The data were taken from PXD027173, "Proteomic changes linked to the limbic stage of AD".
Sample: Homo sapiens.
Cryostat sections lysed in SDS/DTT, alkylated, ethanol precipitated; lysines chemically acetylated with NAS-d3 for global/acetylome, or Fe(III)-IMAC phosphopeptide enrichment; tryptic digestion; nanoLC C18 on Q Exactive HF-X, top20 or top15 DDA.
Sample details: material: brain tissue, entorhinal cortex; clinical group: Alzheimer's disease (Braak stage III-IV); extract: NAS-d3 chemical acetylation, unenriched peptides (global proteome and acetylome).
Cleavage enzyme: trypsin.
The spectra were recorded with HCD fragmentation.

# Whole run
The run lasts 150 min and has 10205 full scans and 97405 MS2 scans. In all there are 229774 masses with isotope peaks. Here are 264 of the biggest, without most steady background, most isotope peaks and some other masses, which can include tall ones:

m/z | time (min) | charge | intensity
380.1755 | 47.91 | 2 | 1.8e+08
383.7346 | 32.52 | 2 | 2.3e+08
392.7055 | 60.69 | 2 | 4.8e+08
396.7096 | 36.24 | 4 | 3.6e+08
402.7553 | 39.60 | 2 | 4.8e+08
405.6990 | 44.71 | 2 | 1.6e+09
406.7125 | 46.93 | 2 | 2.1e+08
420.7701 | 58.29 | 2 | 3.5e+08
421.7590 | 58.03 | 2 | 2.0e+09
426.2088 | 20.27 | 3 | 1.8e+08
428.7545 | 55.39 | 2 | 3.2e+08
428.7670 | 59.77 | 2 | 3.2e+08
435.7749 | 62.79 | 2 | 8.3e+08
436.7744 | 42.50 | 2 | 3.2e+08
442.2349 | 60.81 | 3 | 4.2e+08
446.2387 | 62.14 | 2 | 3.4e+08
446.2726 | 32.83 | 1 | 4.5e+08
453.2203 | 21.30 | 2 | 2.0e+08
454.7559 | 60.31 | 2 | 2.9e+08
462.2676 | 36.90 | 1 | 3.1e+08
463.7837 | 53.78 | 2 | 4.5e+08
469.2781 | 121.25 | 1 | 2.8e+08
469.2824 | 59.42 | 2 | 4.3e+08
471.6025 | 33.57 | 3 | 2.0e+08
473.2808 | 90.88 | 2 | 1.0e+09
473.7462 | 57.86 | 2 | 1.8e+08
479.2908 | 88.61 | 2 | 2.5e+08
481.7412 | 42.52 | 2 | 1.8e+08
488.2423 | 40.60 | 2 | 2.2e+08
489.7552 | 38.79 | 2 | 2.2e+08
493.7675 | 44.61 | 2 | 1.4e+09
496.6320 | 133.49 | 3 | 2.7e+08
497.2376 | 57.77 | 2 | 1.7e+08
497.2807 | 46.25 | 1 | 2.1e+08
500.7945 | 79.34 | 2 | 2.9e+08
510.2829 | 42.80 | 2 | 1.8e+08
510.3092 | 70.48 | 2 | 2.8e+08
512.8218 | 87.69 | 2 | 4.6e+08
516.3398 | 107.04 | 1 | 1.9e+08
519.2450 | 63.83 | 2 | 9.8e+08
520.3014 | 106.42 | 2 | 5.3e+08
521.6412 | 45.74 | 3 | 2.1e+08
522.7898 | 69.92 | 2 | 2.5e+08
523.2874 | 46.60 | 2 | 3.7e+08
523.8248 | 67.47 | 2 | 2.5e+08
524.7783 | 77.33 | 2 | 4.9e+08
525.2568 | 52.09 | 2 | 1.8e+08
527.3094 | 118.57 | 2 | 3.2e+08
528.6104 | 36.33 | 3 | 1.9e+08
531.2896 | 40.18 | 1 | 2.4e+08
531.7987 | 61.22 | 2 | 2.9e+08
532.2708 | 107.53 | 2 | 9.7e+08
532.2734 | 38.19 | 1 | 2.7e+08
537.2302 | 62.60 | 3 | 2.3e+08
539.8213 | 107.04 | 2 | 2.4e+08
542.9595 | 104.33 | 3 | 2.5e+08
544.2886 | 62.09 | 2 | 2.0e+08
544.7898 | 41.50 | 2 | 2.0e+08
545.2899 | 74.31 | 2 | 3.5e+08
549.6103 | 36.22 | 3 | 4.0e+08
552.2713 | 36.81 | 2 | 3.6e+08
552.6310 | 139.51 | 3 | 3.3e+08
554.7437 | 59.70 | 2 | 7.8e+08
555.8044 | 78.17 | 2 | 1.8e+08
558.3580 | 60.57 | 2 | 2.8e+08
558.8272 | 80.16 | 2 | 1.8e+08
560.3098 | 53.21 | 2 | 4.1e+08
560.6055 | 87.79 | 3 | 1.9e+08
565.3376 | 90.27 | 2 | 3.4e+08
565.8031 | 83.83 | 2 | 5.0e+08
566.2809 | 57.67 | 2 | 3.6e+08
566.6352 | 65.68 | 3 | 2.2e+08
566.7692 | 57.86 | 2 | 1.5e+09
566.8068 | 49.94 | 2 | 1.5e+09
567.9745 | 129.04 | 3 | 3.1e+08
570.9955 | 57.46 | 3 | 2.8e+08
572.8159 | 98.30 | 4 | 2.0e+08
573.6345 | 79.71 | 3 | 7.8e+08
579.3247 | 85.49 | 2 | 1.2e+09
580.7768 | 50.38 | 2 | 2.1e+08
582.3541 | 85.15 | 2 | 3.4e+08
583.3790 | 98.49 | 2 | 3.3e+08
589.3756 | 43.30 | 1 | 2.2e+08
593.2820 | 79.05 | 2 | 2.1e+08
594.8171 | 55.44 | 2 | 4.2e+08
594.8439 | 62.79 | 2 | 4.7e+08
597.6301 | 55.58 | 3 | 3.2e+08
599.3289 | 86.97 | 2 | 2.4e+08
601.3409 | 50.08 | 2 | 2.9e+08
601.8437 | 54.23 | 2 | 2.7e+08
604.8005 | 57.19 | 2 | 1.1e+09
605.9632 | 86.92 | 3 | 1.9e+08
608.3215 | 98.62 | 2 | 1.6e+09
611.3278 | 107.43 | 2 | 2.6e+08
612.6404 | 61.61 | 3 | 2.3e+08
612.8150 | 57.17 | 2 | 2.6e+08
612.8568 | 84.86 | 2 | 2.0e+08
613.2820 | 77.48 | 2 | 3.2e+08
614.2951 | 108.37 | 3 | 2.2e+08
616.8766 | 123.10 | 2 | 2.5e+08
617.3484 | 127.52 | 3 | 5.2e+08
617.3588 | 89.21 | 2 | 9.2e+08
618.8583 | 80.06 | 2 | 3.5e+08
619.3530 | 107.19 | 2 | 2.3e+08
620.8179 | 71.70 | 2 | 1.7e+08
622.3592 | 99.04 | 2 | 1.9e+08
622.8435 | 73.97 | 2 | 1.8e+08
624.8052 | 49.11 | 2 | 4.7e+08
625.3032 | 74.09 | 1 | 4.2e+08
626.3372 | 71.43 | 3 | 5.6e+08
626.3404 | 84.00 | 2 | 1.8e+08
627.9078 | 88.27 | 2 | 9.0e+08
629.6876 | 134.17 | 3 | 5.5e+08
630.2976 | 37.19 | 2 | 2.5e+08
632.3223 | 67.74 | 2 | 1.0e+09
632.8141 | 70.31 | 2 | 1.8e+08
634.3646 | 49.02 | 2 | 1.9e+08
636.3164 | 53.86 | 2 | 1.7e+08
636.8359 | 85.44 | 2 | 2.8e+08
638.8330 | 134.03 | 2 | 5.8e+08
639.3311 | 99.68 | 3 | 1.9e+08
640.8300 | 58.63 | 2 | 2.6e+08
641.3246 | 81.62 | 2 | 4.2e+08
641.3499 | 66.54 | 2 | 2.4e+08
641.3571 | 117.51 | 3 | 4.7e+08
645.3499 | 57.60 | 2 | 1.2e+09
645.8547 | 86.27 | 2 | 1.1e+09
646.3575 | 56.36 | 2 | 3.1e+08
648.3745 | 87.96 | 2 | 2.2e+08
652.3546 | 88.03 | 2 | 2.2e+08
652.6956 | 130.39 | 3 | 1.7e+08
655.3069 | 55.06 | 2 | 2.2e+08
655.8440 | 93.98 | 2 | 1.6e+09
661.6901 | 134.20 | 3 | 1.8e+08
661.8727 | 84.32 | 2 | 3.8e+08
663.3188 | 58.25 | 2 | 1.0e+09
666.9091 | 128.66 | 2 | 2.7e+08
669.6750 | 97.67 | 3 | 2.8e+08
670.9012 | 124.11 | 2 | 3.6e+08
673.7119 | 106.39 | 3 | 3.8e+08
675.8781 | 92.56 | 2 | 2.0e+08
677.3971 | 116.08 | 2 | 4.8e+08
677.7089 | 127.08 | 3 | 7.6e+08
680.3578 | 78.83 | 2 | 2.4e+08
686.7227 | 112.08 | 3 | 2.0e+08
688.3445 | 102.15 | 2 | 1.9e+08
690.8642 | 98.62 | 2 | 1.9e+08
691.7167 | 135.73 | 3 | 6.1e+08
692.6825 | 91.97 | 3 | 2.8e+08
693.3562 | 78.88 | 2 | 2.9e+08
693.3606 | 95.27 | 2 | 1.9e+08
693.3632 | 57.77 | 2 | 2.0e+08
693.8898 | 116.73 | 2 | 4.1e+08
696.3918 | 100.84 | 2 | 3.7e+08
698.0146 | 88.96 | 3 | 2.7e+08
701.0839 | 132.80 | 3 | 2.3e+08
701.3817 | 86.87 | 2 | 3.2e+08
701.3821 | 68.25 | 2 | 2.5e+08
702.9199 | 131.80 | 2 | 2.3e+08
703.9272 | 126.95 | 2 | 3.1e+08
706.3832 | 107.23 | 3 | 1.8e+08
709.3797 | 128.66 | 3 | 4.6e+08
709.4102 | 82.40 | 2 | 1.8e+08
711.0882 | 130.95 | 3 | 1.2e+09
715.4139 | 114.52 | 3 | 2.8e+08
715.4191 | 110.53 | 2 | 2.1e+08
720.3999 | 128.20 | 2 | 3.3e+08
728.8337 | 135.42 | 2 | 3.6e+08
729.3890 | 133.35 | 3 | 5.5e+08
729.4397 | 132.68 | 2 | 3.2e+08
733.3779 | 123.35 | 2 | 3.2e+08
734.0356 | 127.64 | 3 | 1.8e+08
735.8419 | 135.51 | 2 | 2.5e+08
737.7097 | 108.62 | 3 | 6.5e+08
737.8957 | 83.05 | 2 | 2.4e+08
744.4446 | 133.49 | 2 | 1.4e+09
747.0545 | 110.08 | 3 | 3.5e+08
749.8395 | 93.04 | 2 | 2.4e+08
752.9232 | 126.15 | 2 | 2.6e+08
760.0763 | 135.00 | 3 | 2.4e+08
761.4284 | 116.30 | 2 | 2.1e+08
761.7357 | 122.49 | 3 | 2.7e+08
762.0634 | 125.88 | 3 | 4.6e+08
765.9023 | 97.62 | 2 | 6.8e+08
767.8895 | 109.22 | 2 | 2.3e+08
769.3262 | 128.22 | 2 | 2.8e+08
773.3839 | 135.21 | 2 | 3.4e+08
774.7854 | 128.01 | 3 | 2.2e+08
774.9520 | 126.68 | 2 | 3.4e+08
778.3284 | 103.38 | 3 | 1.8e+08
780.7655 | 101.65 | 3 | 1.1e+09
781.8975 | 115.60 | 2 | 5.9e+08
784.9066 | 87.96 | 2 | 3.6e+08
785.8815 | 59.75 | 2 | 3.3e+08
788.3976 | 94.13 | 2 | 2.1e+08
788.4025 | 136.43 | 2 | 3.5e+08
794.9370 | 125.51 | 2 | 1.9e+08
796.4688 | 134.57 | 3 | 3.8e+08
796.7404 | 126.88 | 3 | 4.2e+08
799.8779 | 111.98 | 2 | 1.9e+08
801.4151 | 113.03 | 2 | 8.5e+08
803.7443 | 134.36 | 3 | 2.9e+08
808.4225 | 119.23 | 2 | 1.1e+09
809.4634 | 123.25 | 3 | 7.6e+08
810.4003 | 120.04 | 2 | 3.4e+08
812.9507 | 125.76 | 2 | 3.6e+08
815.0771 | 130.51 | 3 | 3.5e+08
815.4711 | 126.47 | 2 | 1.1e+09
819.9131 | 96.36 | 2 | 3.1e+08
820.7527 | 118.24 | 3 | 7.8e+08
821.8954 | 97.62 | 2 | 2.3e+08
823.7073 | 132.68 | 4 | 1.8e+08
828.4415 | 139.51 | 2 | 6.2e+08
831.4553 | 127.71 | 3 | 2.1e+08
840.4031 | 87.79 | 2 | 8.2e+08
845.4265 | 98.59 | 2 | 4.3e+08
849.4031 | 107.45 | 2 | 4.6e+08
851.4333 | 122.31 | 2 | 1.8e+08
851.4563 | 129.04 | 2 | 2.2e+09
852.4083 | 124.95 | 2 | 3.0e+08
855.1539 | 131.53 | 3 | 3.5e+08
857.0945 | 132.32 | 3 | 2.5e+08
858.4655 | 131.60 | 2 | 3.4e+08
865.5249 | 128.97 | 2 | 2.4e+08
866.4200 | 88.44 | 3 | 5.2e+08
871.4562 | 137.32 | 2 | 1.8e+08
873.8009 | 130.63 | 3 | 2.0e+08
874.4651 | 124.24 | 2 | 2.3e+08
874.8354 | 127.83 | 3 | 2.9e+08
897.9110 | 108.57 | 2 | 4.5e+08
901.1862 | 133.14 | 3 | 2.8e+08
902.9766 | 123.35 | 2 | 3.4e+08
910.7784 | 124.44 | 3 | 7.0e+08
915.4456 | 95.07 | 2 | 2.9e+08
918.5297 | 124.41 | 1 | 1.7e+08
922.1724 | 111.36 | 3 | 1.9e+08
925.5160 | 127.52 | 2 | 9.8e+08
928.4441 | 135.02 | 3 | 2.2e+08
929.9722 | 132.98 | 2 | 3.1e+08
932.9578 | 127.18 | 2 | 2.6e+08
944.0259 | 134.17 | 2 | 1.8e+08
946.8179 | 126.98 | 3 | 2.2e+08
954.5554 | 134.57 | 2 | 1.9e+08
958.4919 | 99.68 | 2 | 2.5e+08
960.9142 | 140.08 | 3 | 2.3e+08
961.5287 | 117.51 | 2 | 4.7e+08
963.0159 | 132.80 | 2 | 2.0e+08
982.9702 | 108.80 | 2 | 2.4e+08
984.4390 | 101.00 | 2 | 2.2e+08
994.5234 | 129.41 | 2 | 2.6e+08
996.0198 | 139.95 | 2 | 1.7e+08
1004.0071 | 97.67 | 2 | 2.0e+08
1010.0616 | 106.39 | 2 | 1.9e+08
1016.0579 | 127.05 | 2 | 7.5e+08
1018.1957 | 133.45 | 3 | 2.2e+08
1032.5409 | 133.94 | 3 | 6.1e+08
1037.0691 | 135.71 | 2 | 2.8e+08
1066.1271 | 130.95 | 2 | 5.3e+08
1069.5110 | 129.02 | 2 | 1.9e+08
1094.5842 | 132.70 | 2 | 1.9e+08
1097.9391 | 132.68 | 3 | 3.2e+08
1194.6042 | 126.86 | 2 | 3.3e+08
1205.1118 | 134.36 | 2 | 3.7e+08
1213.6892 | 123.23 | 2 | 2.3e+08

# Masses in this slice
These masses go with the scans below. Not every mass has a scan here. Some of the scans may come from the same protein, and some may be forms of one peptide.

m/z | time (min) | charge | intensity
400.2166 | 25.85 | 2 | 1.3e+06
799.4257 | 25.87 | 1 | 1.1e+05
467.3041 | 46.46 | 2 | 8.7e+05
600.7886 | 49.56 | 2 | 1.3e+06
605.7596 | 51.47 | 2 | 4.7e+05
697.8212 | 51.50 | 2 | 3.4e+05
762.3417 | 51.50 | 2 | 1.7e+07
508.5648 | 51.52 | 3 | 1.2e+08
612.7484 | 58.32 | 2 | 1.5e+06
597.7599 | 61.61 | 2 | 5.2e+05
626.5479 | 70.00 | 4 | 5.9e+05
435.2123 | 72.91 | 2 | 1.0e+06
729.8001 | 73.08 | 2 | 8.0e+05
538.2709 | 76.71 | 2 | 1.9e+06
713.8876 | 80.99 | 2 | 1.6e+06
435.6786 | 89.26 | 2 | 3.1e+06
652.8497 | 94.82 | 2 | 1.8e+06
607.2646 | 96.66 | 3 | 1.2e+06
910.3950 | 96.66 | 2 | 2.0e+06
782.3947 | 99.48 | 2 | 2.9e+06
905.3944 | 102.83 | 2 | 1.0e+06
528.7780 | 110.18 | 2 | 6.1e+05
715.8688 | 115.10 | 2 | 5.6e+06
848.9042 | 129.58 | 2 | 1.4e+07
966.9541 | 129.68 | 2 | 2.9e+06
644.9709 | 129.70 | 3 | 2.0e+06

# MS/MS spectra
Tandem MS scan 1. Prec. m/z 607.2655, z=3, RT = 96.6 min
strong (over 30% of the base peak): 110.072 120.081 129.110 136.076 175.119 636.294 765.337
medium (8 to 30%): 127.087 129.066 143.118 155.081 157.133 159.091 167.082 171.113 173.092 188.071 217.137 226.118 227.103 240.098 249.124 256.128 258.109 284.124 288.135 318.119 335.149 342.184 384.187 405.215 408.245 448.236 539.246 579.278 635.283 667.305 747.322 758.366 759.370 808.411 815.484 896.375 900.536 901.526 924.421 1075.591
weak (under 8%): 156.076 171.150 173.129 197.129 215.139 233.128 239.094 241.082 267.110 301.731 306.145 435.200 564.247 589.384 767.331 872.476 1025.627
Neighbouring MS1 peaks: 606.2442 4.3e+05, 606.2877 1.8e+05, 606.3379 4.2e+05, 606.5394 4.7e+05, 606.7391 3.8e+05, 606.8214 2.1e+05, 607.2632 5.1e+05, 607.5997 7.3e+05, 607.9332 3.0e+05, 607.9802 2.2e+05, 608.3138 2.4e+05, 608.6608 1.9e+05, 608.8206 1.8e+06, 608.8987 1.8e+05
Match: GPEPSAQEQMEGMLC[Carbamidomethyl]R (confident)
Protein: Spectrin beta chain, non-erythrocytic 2 (SPTBN2, O15020)
Assigned peaks: 127.087 a2+, 155.081 b2+, 175.119 y1+, 256.128 a3+, 284.124 b3+, 335.149 y2+, 384.187 internal-PSAQ, 448.236 y3+, 539.246 b6+, 579.278 y4+, 636.294 y5+, 667.305 b7+, 747.322 y6-H2O+, 765.337 y6+, 896.375 y7+

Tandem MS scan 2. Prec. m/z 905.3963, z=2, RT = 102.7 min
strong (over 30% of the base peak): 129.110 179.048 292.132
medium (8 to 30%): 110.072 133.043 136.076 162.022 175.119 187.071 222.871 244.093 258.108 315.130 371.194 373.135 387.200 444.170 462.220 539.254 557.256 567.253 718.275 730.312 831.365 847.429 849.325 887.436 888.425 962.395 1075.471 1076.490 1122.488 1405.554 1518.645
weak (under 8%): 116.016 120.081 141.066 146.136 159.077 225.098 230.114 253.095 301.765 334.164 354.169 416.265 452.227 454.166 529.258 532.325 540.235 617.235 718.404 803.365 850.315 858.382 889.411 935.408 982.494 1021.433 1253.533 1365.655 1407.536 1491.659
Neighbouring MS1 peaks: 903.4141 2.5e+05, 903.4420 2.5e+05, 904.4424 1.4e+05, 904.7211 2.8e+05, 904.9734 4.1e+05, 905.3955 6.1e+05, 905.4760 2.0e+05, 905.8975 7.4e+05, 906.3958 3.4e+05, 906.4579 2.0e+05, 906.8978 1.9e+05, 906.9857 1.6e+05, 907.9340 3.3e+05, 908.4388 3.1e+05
Match: ADQELMTYSHDNIIC[Carbamidomethyl] (confident)
Protein: Guanine nucleotide-binding protein G(I)/G(S)/G(T) subunit beta-1 (GNB1, P62873)
Assigned peaks: 110.072 imm H, 133.043 imm C(cam), 136.076 imm Y, 159.077 a2+, 179.048 y1+, 187.071 b2+, 225.098 internal-SH, 230.114 internal-QE-CO, 244.093 internal-DQ, 253.095 internal-HD, 258.108 internal-QE, 292.132 y2+, 315.130 b3+, 371.194 internal-QEL, 373.135 internal-DQE, 444.170 b4+, 454.166 internal-SHDN, 529.258 a5+, 539.254 b5-H2O+, 540.235 b5-NH3+, 557.256 b5+, 803.365 y13-H2O++, 858.382 y7+, 1021.433 y8+, 1122.488 y9+, 1253.533 y10+, 1405.554 b12+, 1518.645 b13+

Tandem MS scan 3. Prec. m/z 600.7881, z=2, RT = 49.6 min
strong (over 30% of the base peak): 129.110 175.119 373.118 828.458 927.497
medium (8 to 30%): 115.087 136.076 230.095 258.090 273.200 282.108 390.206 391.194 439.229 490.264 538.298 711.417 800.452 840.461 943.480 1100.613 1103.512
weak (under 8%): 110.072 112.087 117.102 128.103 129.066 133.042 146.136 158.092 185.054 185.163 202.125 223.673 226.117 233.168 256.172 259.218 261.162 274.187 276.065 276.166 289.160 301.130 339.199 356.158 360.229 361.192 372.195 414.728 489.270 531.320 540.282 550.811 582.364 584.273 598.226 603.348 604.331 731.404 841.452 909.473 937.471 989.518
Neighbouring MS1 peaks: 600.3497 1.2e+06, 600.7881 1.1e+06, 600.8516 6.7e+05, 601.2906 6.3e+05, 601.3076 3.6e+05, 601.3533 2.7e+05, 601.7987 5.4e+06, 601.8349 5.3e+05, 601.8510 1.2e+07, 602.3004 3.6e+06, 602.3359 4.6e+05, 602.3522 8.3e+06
Match: PC[Carbamidomethyl]DPQLVSER (confident)
Protein: Spectrin beta chain, non-erythrocytic 2 (SPTBN2, O15020)
Assigned peaks: 112.087 imm R-NH3, 133.042 imm C(cam), 158.092 y1-NH3+, 175.119 y1+, 230.095 a2+, 258.090 b2+, 373.118 b3+, 391.194 y3+, 414.728 y7++, 490.264 y4+, 598.226 b5+, 603.348 y5+, 731.404 y6+, 828.458 y7+, 943.480 y8+, 1103.512 y9+

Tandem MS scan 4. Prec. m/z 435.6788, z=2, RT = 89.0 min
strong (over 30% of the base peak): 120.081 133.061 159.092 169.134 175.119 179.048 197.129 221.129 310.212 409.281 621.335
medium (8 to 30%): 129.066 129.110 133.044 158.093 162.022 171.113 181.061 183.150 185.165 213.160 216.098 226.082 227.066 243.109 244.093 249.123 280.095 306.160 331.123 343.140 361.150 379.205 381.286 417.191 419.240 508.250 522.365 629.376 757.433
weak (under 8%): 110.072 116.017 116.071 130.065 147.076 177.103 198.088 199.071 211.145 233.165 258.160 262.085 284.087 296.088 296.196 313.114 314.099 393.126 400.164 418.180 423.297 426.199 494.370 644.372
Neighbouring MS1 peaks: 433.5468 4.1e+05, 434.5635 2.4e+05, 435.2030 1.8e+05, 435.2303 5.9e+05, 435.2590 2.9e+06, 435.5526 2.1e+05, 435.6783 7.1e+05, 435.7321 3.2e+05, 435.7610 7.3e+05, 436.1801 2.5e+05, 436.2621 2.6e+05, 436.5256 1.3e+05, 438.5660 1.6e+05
Match: unidentified

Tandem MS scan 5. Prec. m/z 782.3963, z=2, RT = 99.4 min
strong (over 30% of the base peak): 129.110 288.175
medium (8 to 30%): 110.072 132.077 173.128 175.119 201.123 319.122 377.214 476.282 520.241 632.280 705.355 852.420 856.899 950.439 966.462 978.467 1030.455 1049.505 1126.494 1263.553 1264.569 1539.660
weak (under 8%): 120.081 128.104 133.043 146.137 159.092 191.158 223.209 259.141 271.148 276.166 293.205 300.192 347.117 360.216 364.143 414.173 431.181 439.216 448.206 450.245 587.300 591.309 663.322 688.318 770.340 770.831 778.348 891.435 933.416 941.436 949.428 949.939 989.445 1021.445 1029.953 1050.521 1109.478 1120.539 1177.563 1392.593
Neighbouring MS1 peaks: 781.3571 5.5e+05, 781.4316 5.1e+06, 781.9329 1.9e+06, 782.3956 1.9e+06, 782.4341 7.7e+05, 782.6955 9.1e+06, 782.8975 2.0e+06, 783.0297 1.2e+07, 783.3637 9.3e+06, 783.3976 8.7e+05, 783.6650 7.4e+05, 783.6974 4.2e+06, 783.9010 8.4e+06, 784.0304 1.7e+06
Match: SLVSGAASLDASC[Carbamidomethyl]LGR (probable)
Protein: Neutral amino acid transporter A (SLC1A4, P43007)
Assigned peaks: 133.043 imm C(cam), 173.128 a2+, 175.119 y1+, 201.123 b2+, 300.192 b3+, 663.322 y6+, 778.348 y7+, 891.435 y8+, 978.467 y9+, 1049.505 y10+, 1120.539 y11+, 1177.563 y12+

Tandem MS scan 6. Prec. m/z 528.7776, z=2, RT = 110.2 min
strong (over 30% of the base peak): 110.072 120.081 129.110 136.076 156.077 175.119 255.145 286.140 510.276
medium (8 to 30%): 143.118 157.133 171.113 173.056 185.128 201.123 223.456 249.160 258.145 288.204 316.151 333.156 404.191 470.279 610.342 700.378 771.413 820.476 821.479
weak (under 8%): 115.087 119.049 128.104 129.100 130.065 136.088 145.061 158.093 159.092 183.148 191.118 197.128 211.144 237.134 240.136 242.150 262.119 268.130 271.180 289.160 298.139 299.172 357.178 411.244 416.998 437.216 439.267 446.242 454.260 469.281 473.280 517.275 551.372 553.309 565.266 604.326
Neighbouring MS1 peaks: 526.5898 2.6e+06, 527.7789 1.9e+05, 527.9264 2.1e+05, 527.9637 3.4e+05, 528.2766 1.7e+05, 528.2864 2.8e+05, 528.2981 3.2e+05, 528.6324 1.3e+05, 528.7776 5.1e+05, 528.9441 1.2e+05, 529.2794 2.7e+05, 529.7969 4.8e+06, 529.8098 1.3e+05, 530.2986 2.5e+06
Match: DGLAFNAIVH (confident)
Protein: Spectrin beta chain, non-erythrocytic 2 (SPTBN2, O15020)
Assigned peaks: 110.072 imm H, 120.081 imm F, 145.061 a2+, 156.077 y1+, 173.056 b2+, 237.134 y2-H2O+, 242.150 internal-GLA, 255.145 y2+, 258.145 a3+, 268.130 b3-H2O+, 286.140 b3+, 299.172 internal-NAI, 333.156 internal-AFN, 357.178 b4+, 404.191 internal-AFNA, 439.267 y4+, 446.242 internal-LAFN, 553.309 y5+, 700.378 y6+, 771.413 y7+

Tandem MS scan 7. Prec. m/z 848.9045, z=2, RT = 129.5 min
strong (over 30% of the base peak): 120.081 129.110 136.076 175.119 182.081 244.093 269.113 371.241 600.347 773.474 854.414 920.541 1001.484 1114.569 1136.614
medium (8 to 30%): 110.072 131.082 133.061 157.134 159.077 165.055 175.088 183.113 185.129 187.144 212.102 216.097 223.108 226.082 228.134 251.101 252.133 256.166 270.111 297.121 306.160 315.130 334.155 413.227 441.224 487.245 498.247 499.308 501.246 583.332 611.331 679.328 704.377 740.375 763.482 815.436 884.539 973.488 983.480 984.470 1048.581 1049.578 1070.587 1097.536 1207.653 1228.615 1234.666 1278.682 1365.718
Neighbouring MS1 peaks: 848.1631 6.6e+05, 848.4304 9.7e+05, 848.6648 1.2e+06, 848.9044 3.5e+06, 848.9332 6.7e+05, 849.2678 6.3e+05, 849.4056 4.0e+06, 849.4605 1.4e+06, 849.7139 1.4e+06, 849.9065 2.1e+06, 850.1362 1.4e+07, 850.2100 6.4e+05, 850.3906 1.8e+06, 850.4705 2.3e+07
Match: GVFHGIENFINEASY (confident)
Protein: Glutamate dehydrogenase 1, mitochondrial (GLUD1, P00367) (or a close relative)
Assigned peaks: 110.072 imm H, 120.081 imm F, 136.076 imm Y, 182.081 y1+, 251.101 y2-H2O+, 269.113 y2+, 297.121 internal-NEA-H2O, 315.130 internal-NEA, 413.227 a4+, 441.224 b4+, 498.247 b5+, 501.246 b9++, 583.332 a6+, 611.331 b6+, 679.328 b12++, 740.375 b7+, 854.414 b8+, 973.488 a9+, 983.480 b9-H2O+, 1001.484 b9+, 1097.536 b10-NH3+, 1114.569 b10+, 1228.615 b11+

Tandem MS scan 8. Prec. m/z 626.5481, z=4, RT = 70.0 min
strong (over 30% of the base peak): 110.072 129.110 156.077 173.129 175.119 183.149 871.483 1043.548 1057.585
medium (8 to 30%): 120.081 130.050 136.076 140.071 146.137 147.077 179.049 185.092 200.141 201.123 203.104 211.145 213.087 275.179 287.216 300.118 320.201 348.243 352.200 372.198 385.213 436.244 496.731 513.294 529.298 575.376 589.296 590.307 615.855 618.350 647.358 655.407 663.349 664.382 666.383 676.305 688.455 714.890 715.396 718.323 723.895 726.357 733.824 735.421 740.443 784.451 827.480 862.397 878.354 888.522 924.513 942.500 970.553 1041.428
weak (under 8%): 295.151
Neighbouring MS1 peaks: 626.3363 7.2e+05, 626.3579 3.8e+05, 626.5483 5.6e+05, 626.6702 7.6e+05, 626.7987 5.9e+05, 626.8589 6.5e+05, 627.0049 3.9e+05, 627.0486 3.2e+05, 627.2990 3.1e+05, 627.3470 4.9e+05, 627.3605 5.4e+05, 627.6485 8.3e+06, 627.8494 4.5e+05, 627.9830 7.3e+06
Match: TIHQLAASSQDMIDHEHPESTR (probable)
Protein: Spectrin beta chain, non-erythrocytic 2 (SPTBN2, O15020)
Assigned peaks: 110.072 imm H, 175.119 y1+, 295.151 y5++, 352.200 b3+, 496.731 y8++, 589.296 y5+, 647.358 b6-NH3+, 664.382 b6+, 676.305 y11++, 726.357 y6+, 733.824 y12++, 735.421 b7+

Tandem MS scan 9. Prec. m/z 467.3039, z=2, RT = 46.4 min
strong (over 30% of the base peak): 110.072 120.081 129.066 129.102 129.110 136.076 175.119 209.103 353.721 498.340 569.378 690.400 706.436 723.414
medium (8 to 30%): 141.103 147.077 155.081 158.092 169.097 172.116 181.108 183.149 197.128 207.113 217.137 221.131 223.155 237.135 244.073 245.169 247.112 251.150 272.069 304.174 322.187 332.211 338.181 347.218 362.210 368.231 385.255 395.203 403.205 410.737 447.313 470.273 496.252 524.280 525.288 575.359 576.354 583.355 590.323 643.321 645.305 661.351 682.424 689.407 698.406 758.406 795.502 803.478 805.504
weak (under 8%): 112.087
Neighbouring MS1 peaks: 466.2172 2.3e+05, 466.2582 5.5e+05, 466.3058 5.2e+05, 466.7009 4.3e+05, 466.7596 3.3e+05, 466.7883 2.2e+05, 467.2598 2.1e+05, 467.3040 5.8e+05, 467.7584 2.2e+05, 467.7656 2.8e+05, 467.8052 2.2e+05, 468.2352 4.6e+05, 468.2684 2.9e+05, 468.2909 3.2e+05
Match: KVHAIPLR (confident)
Protein: Guanine nucleotide-binding protein G(I)/G(S)/G(T) subunit beta-1 (GNB1, P62873) (or a close relative)
Assigned peaks: 110.072 imm H, 112.087 imm R-NH3, 158.092 y1-NH3+, 175.119 y1+, 322.187 internal-HAI, 347.218 b3-H2O+, 353.721 y6++, 368.231 y3-NH3+, 385.255 y3+, 498.340 y4+, 569.378 y5+, 689.407 y6-NH3+, 706.436 y6+, 805.504 y7+

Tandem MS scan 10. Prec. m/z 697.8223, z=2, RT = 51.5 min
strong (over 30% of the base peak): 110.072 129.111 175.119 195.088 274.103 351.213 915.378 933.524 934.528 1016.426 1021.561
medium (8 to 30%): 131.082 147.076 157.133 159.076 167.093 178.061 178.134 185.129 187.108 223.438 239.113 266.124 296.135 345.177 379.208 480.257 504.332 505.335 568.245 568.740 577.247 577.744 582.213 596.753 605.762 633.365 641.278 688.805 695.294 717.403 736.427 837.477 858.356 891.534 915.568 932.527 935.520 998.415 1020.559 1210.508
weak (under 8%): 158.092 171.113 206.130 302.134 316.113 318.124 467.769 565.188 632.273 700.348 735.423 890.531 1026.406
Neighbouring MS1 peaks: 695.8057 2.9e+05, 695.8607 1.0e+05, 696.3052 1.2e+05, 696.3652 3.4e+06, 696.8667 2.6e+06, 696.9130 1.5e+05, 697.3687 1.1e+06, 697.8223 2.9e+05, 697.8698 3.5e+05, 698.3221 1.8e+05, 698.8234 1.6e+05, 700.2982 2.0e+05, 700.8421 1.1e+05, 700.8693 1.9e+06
Match: LAGHTGYLSC[Carbamidomethyl]C[Carbamidomethyl]R (confident)
Protein: Guanine nucleotide-binding protein G(I)/G(S)/G(T) subunit beta-1 (GNB1, P62873)
Assigned peaks: 110.072 imm H, 131.082 internal-TG-CO, 157.133 a2+, 158.092 y1-NH3+, 159.076 internal-TG, 167.093 internal-GH-CO, 175.119 y1+, 185.129 b2+, 195.088 internal-GH, 239.113 internal-HT, 266.124 internal-AGH, 296.135 internal-GHT, 318.124 y2-NH3+, 351.213 a4+, 379.208 b4+, 480.257 b5+, 565.188 y4-NH3+, 568.245 y9-H2O++, 568.740 y9-NH3++, 577.247 y9++, 577.744 y9++ 13C, 582.213 y4+, 596.753 y10-H2O++, 605.762 y10++, 632.273 y11-H2O++, 641.278 y11++, 688.805 precursor-H2O++, 695.294 y5+, 700.348 b7+, 858.356 y6+, 915.378 y7+, 998.415 y8-H2O+, 1016.426 y8+, 1210.508 y10+

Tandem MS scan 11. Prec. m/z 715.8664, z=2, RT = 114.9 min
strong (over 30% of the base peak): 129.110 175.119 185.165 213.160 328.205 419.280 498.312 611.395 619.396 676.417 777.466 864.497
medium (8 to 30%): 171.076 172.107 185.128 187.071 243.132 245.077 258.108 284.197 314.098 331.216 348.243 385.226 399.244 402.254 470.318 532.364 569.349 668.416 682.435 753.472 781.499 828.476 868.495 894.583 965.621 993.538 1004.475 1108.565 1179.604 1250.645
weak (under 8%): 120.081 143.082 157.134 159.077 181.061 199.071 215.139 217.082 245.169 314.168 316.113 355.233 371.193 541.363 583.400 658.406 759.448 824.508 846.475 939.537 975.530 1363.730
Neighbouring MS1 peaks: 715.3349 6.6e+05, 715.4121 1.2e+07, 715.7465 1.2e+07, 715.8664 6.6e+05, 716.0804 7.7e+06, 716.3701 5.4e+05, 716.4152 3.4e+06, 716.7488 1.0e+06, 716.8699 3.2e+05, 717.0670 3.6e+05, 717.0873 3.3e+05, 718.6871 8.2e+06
Match: unknown

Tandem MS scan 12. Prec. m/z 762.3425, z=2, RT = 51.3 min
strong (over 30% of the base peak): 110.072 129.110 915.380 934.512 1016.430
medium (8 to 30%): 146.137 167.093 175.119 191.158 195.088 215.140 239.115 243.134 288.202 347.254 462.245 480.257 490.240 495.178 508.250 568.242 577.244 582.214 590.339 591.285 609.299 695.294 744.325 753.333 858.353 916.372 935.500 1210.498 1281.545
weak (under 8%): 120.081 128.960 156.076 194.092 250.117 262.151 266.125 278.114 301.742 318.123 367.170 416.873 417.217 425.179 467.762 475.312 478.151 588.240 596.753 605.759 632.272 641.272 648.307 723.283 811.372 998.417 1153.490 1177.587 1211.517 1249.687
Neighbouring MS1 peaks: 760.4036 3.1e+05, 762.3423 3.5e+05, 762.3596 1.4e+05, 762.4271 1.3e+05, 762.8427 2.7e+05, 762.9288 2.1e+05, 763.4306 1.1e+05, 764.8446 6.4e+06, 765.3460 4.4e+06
Against scan 10, this peptide measures about 129.04 Da heavier. The two peak together, so the shorter may have broken off the longer in the ion source. The peaks in common include scan 10's y5+, y6+, y7+, y8+, y9++, y10+, y10++ and y11++. Shifted by that mass: that scan's b4+ to 508.250 (b5+ here), b5+ to 609.299 (b6+ here).
Match: ELAGHTGYLSC[Carbamidomethyl]C[Carbamidomethyl]R (confident)
Protein: Guanine nucleotide-binding protein G(I)/G(S)/G(T) subunit beta-1 (GNB1, P62873)
Assigned peaks: 110.072 imm H, 167.093 internal-GH-CO, 175.119 y1+, 195.088 internal-GH, 215.140 a2+, 239.115 internal-HT, 243.134 b2+, 266.125 internal-AGH, 318.123 y2-NH3+, 367.170 internal-AGHT, 478.151 y3-NH3+, 480.257 a5+, 490.240 b5-H2O+, 495.178 y3+, 508.250 b5+, 568.242 y9-H2O++, 577.244 y9++, 582.214 y4+, 591.285 b6-H2O+, 596.753 y10-H2O++, 605.759 y10++, 609.299 b6+, 632.272 y11-H2O++, 641.272 y11++, 648.307 b7-H2O+, 695.294 y5+, 753.333 precursor-H2O++, 811.372 b8-H2O+, 858.353 y6+, 915.380 y7+, 998.417 y8-H2O+, 1016.430 y8+, 1153.490 y9+, 1210.498 y10+, 1281.545 y11+

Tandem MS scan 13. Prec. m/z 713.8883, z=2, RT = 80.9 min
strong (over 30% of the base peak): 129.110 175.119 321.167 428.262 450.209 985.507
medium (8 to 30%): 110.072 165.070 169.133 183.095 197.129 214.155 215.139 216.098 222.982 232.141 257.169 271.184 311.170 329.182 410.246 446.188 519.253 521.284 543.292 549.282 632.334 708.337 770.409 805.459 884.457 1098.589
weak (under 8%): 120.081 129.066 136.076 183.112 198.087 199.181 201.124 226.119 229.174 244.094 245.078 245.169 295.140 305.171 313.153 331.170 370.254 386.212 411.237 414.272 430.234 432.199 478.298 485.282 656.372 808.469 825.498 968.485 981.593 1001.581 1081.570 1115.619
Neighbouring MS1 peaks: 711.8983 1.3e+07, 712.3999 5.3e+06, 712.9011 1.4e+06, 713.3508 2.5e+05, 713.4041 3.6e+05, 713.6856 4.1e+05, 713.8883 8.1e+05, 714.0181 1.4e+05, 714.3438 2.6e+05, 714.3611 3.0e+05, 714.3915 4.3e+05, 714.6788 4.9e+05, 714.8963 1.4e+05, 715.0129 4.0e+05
Match: LSQITNNIDPVGR (confident)
Protein: Guanine nucleotide-binding protein G(I)/G(S)/G(T) subunit beta-1 (GNB1, P62873)
Assigned peaks: 169.133 internal-PV-CO, 175.119 y1+, 183.112 b2-H2O+, 197.129 internal-PV, 198.087 internal-SQ-H2O, 201.124 b2+, 215.139 internal-IT, 216.098 internal-SQ, 232.141 y2+, 311.170 b3-H2O+, 329.182 b3+, 411.237 y4-NH3+, 428.262 y4+, 543.292 y5+, 656.372 y6+, 770.409 y7+, 884.457 y8+, 968.485 y9-NH3+, 985.507 y9+, 1081.570 y10-NH3+, 1098.589 y10+

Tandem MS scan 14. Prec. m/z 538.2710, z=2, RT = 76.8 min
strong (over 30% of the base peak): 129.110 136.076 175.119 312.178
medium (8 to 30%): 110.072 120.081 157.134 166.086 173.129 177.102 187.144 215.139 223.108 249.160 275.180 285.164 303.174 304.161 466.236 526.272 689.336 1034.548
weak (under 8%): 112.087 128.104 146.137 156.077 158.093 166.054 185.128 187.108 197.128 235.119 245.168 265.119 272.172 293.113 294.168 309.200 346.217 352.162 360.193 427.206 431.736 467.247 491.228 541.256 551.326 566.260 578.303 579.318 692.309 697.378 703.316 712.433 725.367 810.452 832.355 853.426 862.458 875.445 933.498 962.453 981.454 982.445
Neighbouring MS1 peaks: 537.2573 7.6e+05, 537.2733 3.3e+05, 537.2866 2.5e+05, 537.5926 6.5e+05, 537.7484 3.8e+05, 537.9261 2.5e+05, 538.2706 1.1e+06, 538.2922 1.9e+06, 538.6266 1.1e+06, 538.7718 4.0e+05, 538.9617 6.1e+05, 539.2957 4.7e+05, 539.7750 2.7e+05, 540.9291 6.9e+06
Match: LAQAHGFQGF (probable)
Protein: Spectrin beta chain, non-erythrocytic 2 (SPTBN2, O15020)
Assigned peaks: 110.072 imm H, 120.081 imm F, 157.134 a2+, 166.086 y1+, 185.128 b2+, 223.108 y2+, 578.303 b6+, 692.309 y6+, 697.378 a7+, 725.367 b7+, 853.426 b8+, 962.453 y9+

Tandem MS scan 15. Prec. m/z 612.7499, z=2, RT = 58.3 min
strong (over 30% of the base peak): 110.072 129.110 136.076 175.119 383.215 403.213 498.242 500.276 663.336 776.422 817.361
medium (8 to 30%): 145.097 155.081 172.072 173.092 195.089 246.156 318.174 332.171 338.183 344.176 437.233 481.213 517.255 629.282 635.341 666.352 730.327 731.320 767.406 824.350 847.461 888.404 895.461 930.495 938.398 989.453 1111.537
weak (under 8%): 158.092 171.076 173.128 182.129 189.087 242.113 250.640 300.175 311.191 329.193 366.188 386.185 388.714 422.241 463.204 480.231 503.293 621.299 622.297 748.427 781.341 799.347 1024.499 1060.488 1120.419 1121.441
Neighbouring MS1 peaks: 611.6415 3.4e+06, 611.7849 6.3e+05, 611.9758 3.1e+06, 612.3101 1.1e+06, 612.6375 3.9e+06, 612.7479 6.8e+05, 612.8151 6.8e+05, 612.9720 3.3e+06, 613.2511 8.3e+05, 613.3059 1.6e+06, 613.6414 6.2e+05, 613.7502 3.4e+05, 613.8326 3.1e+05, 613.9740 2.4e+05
Match: NGDNC[Carbamidomethyl]FNPMR (probable)
Protein: Ly-6/neurotoxin-like protein 1 (LYNX1, P0DP58)
Assigned peaks: 158.092 y1-NH3+, 172.072 b2+, 175.119 y1+, 386.185 y3-NH3+, 403.213 y3+, 517.255 y4+, 824.350 y6+, 938.398 y7+

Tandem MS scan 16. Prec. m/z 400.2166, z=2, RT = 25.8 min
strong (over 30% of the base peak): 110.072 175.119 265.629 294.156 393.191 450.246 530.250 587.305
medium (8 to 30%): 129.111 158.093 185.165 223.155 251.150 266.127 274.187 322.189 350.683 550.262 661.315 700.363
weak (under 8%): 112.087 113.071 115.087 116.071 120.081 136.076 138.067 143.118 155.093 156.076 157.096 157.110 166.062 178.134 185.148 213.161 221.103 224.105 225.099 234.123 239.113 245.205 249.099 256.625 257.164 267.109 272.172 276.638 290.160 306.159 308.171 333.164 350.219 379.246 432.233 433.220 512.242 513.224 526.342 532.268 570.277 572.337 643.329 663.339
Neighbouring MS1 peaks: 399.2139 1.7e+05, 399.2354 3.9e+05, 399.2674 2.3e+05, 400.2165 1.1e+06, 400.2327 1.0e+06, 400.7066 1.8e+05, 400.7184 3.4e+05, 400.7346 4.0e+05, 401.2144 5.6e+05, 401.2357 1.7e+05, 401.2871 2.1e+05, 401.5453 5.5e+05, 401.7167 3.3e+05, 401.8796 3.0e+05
Match: VGLHSMR (confident)
Protein: Glutamate dehydrogenase 1, mitochondrial (GLUD1, P00367) (or a close relative)
Assigned peaks: 110.072 imm H, 112.087 imm R-NH3, 157.096 b2+, 157.110 y1-H2O+, 158.093 y1-NH3+, 175.119 y1+, 223.155 internal-LH-CO, 225.099 internal-HS, 251.150 internal-LH, 256.625 y4-H2O++, 265.629 y4++, 306.159 y2+, 308.171 internal-GLH, 350.683 y6++, 393.191 y3+, 512.242 y4-H2O+, 513.224 y4-NH3+, 530.250 y4+, 643.329 y5+, 700.363 y6+

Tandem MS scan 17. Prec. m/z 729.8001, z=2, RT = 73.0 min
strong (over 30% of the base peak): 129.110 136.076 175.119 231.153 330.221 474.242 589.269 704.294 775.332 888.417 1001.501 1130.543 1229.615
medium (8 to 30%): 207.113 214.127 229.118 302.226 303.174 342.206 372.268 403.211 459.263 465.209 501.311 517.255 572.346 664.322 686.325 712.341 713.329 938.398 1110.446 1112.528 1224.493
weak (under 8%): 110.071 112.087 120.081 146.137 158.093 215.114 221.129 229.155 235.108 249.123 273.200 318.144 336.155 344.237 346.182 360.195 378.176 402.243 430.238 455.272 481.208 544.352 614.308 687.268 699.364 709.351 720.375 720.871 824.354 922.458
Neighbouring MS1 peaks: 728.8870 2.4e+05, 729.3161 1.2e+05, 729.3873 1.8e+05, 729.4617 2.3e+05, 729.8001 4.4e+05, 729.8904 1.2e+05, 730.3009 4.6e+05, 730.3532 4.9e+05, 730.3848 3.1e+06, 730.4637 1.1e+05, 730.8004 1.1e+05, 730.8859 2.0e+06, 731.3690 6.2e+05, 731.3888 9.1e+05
Relative to scan 15, the neutral mass is about 234.10 Da heavier. Shared peaks include that scan's y1+, y3+, y4+, y6+ and y7+.
Match: AYNGDNC[Carbamidomethyl]FNPMR (confident)
Protein: Ly-6/neurotoxin-like protein 1 (LYNX1, P0DP58)
Assigned peaks: 112.087 imm R-NH3, 120.081 imm F, 136.076 imm Y, 158.093 y1-NH3+, 175.119 y1+, 207.113 a2+, 235.108 b2+, 403.211 y3+, 517.255 y4+, 664.322 y5+, 824.354 y6+, 938.398 y7+, 1110.446 y9+, 1224.493 y10+

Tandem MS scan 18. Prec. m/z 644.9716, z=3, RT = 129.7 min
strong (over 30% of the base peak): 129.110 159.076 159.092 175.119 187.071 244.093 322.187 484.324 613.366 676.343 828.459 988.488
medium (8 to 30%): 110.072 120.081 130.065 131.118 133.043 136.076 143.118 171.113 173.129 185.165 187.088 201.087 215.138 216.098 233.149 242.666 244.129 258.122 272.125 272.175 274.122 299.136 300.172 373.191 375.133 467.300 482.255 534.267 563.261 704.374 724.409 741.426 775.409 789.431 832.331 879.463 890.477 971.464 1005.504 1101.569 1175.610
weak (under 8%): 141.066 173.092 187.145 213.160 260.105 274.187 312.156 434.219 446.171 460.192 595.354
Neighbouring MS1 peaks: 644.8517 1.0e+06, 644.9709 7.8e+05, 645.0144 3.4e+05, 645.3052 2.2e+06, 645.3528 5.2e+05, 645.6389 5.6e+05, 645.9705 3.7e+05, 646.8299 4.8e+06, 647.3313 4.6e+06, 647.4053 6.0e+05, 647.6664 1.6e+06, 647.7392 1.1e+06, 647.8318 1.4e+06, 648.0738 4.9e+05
Match: DAGMAEAWLC[Carbamidomethyl]SQEPLVR (confident)
Protein: Spectrin beta chain, non-erythrocytic 2 (SPTBN2, O15020)
Assigned peaks: 133.043 imm C(cam), 159.076 a2+, 159.092 imm W, 173.092 internal-AE-CO, 175.119 y1+, 187.071 b2+, 201.087 internal-AE, 216.098 a3+, 242.666 y4++, 244.093 b3+, 258.122 internal-AW, 260.105 internal-AGM, 272.125 internal-AEA, 272.175 internal-WL-CO, 274.122 internal-LC[Carbamidomethyl], 274.187 y2+, 300.172 internal-WL, 375.133 b4+, 446.171 b5+, 467.300 y4-NH3+, 484.324 y4+, 595.354 y5-H2O+, 613.366 y5+, 741.426 y6+, 828.459 y7+, 832.331 b8+, 971.464 y8-NH3+, 988.488 y8+, 1101.569 y9+
Looks chimeric with: VIC[Carbamidomethyl]LVGAGISTSAGIPDFR (3+, m/z 645.01): 213.160 b2+, 322.187 y2+, 373.191 b3+, 534.267 y4+, 704.374 y6+, 775.409 y7+

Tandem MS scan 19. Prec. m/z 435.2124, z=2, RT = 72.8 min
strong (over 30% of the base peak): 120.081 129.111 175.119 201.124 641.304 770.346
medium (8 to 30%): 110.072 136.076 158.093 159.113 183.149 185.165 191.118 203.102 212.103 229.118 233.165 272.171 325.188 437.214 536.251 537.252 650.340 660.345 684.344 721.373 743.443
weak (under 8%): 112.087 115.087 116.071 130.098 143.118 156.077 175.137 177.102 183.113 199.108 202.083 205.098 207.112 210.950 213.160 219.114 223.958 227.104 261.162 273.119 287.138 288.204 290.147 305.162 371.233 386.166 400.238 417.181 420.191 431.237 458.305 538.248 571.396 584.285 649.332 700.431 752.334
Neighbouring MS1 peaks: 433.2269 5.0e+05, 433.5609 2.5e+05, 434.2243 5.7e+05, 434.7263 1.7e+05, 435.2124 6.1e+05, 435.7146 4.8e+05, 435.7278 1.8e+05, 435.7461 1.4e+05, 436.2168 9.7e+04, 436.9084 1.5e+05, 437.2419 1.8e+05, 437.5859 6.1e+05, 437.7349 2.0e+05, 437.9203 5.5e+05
Match: VEGFFDR (confident)
Protein: Glutamate dehydrogenase 1, mitochondrial (GLUD1, P00367) (or a close relative)
Assigned peaks: 112.087 imm R-NH3, 120.081 imm F, 158.093 y1-NH3+, 175.119 y1+, 177.102 internal-GF-CO, 201.124 a2+, 205.098 internal-GF, 229.118 b2+, 273.119 y2-NH3+, 290.147 y2+, 420.191 y3-NH3+, 437.214 y3+, 584.285 y4+, 641.304 y5+, 752.334 y6-H2O+, 770.346 y6+

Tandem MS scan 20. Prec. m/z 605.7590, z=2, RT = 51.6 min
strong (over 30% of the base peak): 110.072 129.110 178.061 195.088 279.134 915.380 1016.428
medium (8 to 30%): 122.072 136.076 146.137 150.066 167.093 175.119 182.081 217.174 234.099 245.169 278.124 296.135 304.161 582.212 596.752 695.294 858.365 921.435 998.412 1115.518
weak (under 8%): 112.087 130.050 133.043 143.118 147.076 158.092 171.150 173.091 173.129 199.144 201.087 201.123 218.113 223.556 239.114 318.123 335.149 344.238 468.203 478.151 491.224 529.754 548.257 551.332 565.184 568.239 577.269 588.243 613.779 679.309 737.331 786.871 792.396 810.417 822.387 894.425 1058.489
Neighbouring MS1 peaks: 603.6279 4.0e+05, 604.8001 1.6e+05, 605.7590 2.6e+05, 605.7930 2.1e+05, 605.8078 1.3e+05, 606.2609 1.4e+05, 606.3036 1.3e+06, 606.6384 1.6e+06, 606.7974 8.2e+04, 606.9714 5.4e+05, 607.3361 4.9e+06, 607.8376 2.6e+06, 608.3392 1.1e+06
Compared with scan 10, the neutral mass is about 184.13 Da lighter. The two peak together, so the shorter may have broken off the longer in the ion source. Recurring here: scan 10's y1+, y4+, y5+, y6+, y7+ and y8+. Moved by the same mass: scan 10's b4+ to 195.088 (b2+ here), b5+ to 296.135 (b3+ here).
Match: GHTGYLSC[Carbamidomethyl]C[Carbamidomethyl]R (confident)
Protein: Guanine nucleotide-binding protein G(I)/G(S)/G(T) subunit beta-1 (GNB1, P62873) (or a close relative)
Assigned peaks: 110.072 imm H, 112.087 imm R-NH3, 133.043 imm C(cam), 136.076 imm Y, 158.092 y1-NH3+, 167.093 a2+, 173.129 internal-LS-CO, 175.119 y1+, 195.088 b2+, 201.123 internal-LS, 239.114 internal-HT, 278.124 b3-H2O+, 296.135 b3+, 318.123 y2-NH3+, 335.149 y2+, 478.151 y3-NH3+, 565.184 y4-NH3+, 568.239 y9-H2O++, 582.212 y4+, 596.752 precursor-H2O++, 695.294 y5+, 858.365 y6+, 915.380 y7+, 998.412 y8-H2O+, 1016.428 y8+

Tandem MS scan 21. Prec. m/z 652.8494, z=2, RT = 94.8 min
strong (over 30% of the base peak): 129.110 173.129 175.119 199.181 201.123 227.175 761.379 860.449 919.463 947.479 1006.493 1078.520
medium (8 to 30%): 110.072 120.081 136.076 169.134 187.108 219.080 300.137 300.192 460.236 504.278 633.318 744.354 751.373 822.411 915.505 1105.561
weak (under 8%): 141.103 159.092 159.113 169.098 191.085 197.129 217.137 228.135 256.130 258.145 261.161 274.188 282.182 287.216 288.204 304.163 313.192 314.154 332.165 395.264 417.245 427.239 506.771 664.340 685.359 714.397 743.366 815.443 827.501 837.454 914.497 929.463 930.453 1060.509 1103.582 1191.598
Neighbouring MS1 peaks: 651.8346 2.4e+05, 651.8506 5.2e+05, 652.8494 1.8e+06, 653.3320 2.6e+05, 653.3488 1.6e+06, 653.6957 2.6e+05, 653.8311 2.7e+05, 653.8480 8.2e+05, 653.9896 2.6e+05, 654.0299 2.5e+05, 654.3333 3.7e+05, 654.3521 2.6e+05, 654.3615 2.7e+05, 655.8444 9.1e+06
Match: LLMSVQESLER (confident)
Protein: Glutamate dehydrogenase 1, mitochondrial (GLUD1, P00367)
Assigned peaks: 159.113 internal-SV-CO, 169.098 internal-SV-H2O, 173.129 internal-SL-CO, 175.119 y1+, 187.108 internal-SV, 191.085 internal-MS-CO, 199.181 a2+, 201.123 internal-SL, 219.080 internal-MS, 227.175 b2+, 228.135 internal-VQ, 304.163 y2+, 314.154 internal-LMS-H2O, 332.165 internal-LMS, 417.245 y3+, 427.239 b4-H2O+, 504.278 y4+, 633.318 y5+, 743.366 y6-H2O+, 744.354 y6-NH3+, 761.379 y6+, 860.449 y7+, 929.463 y8-H2O+, 930.453 y8-NH3+, 947.479 y8+, 1060.509 y9-H2O+, 1078.520 y9+, 1191.598 y10+

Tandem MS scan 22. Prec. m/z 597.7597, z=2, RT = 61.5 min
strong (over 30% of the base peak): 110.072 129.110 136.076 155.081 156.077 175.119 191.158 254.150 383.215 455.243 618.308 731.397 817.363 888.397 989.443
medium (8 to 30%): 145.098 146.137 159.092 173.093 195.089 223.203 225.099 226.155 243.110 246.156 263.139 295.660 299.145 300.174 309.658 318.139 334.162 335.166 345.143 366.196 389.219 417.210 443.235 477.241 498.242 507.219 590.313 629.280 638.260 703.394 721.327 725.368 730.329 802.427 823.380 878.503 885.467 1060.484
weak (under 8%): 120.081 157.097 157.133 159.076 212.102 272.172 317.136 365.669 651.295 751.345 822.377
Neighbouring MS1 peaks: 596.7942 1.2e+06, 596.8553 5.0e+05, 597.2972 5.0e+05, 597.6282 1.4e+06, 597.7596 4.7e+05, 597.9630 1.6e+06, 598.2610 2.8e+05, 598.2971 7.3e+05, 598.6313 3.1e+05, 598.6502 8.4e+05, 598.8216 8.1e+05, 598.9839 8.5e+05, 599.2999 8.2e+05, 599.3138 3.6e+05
Relative to scan 2, the neutral mass is about 615.27 Da lighter. Moved by the same mass: that scan's y7+ to 243.110 (y2+ here), y9+ to 507.219 (y4+ here), y10+ to 638.260 (y5+ here).
Match: ADQELMTYSH (likely)
Protein: Guanine nucleotide-binding protein G(I)/G(S)/G(T) subunit beta-1 (GNB1, P62873), if the peptide is right
Assigned peaks: 110.072 imm H, 136.076 imm Y, 156.077 y1+, 159.076 a2+, 225.099 y2-H2O+, 243.110 y2+, 507.219 y4+, 638.260 y5+, 751.345 y6+

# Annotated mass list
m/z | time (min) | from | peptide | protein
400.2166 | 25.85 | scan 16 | VGLHSMR | GLUD1 (or a close relative)
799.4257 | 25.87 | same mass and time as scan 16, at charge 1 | VGLHSMR | GLUD1 (or a close relative)
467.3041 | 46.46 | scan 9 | KVHAIPLR | GNB1 (or a close relative)
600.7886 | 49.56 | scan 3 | PC[Carbamidomethyl]DPQLVSER | SPTBN2
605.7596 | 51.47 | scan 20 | GHTGYLSC[Carbamidomethyl]C[Carbamidomethyl]R | GNB1 (or a close relative)
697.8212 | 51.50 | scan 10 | LAGHTGYLSC[Carbamidomethyl]C[Carbamidomethyl]R | GNB1
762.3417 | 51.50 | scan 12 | ELAGHTGYLSC[Carbamidomethyl]C[Carbamidomethyl]R | GNB1
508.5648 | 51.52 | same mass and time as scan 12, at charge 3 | ELAGHTGYLSC[Carbamidomethyl]C[Carbamidomethyl]R | GNB1
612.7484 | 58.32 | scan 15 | NGDNC[Carbamidomethyl]FNPMR | LYNX1
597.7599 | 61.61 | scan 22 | ADQELMTYSH (uncertain) | GNB1, if the peptide is right
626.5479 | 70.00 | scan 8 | TIHQLAASSQDMIDHEHPESTR | SPTBN2
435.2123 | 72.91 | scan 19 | VEGFFDR | GLUD1 (or a close relative)
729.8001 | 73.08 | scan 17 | AYNGDNC[Carbamidomethyl]FNPMR | LYNX1
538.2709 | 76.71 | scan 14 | LAQAHGFQGF | SPTBN2
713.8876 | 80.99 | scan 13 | LSQITNNIDPVGR | GNB1
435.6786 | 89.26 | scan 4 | unknown | -
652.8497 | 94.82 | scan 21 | LLMSVQESLER | GLUD1
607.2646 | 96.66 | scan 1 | GPEPSAQEQMEGMLC[Carbamidomethyl]R | SPTBN2
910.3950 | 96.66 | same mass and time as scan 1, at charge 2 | GPEPSAQEQMEGMLC[Carbamidomethyl]R | SPTBN2
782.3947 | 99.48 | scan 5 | SLVSGAASLDASC[Carbamidomethyl]LGR | SLC1A4
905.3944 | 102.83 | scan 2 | ADQELMTYSHDNIIC[Carbamidomethyl] | GNB1
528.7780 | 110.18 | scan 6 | DGLAFNAIVH | SPTBN2
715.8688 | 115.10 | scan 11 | unknown | -
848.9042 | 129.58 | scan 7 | GVFHGIENFINEASY | GLUD1 (or a close relative)
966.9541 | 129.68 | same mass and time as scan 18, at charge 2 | DAGMAEAWLC[Carbamidomethyl]SQEPLVR | SPTBN2
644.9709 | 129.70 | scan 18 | DAGMAEAWLC[Carbamidomethyl]SQEPLVR | SPTBN2

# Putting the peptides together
- Scans 1, 3, 6, 8, 14 and 18: 6 peptides of Spectrin beta chain, non-erythrocytic 2 (SPTBN2, O15020). These scans cover residues 207-216, 606-615, 1168-1177, 1643-1664, 2021-2037 and 2212-2227 of its 2390 residues.
- Scans 2, 9, 10, 12, 13 and 20: 6 peptides of Guanine nucleotide-binding protein G(I)/G(S)/G(T) subunit beta-1 (GNB1, P62873). These scans cover residues 30-42, 89-96, 138-150 and 257-271 of its 340 residues. 2 of the peptides could also come from a close relative. Scan 22 may belong here too.
- Scans 7, 16, 19 and 21: 4 peptides of Glutamate dehydrogenase 1, mitochondrial (GLUD1, P00367). These scans cover residues 70-76, 275-289, 312-318 and 466-476 of its 558 residues. 3 of the peptides could also come from a close relative.
- Scans 15 and 17: 2 peptides of Ly-6/neurotoxin-like protein 1 (LYNX1, P0DP58). These scans cover residues 27-38 of its 116 residues.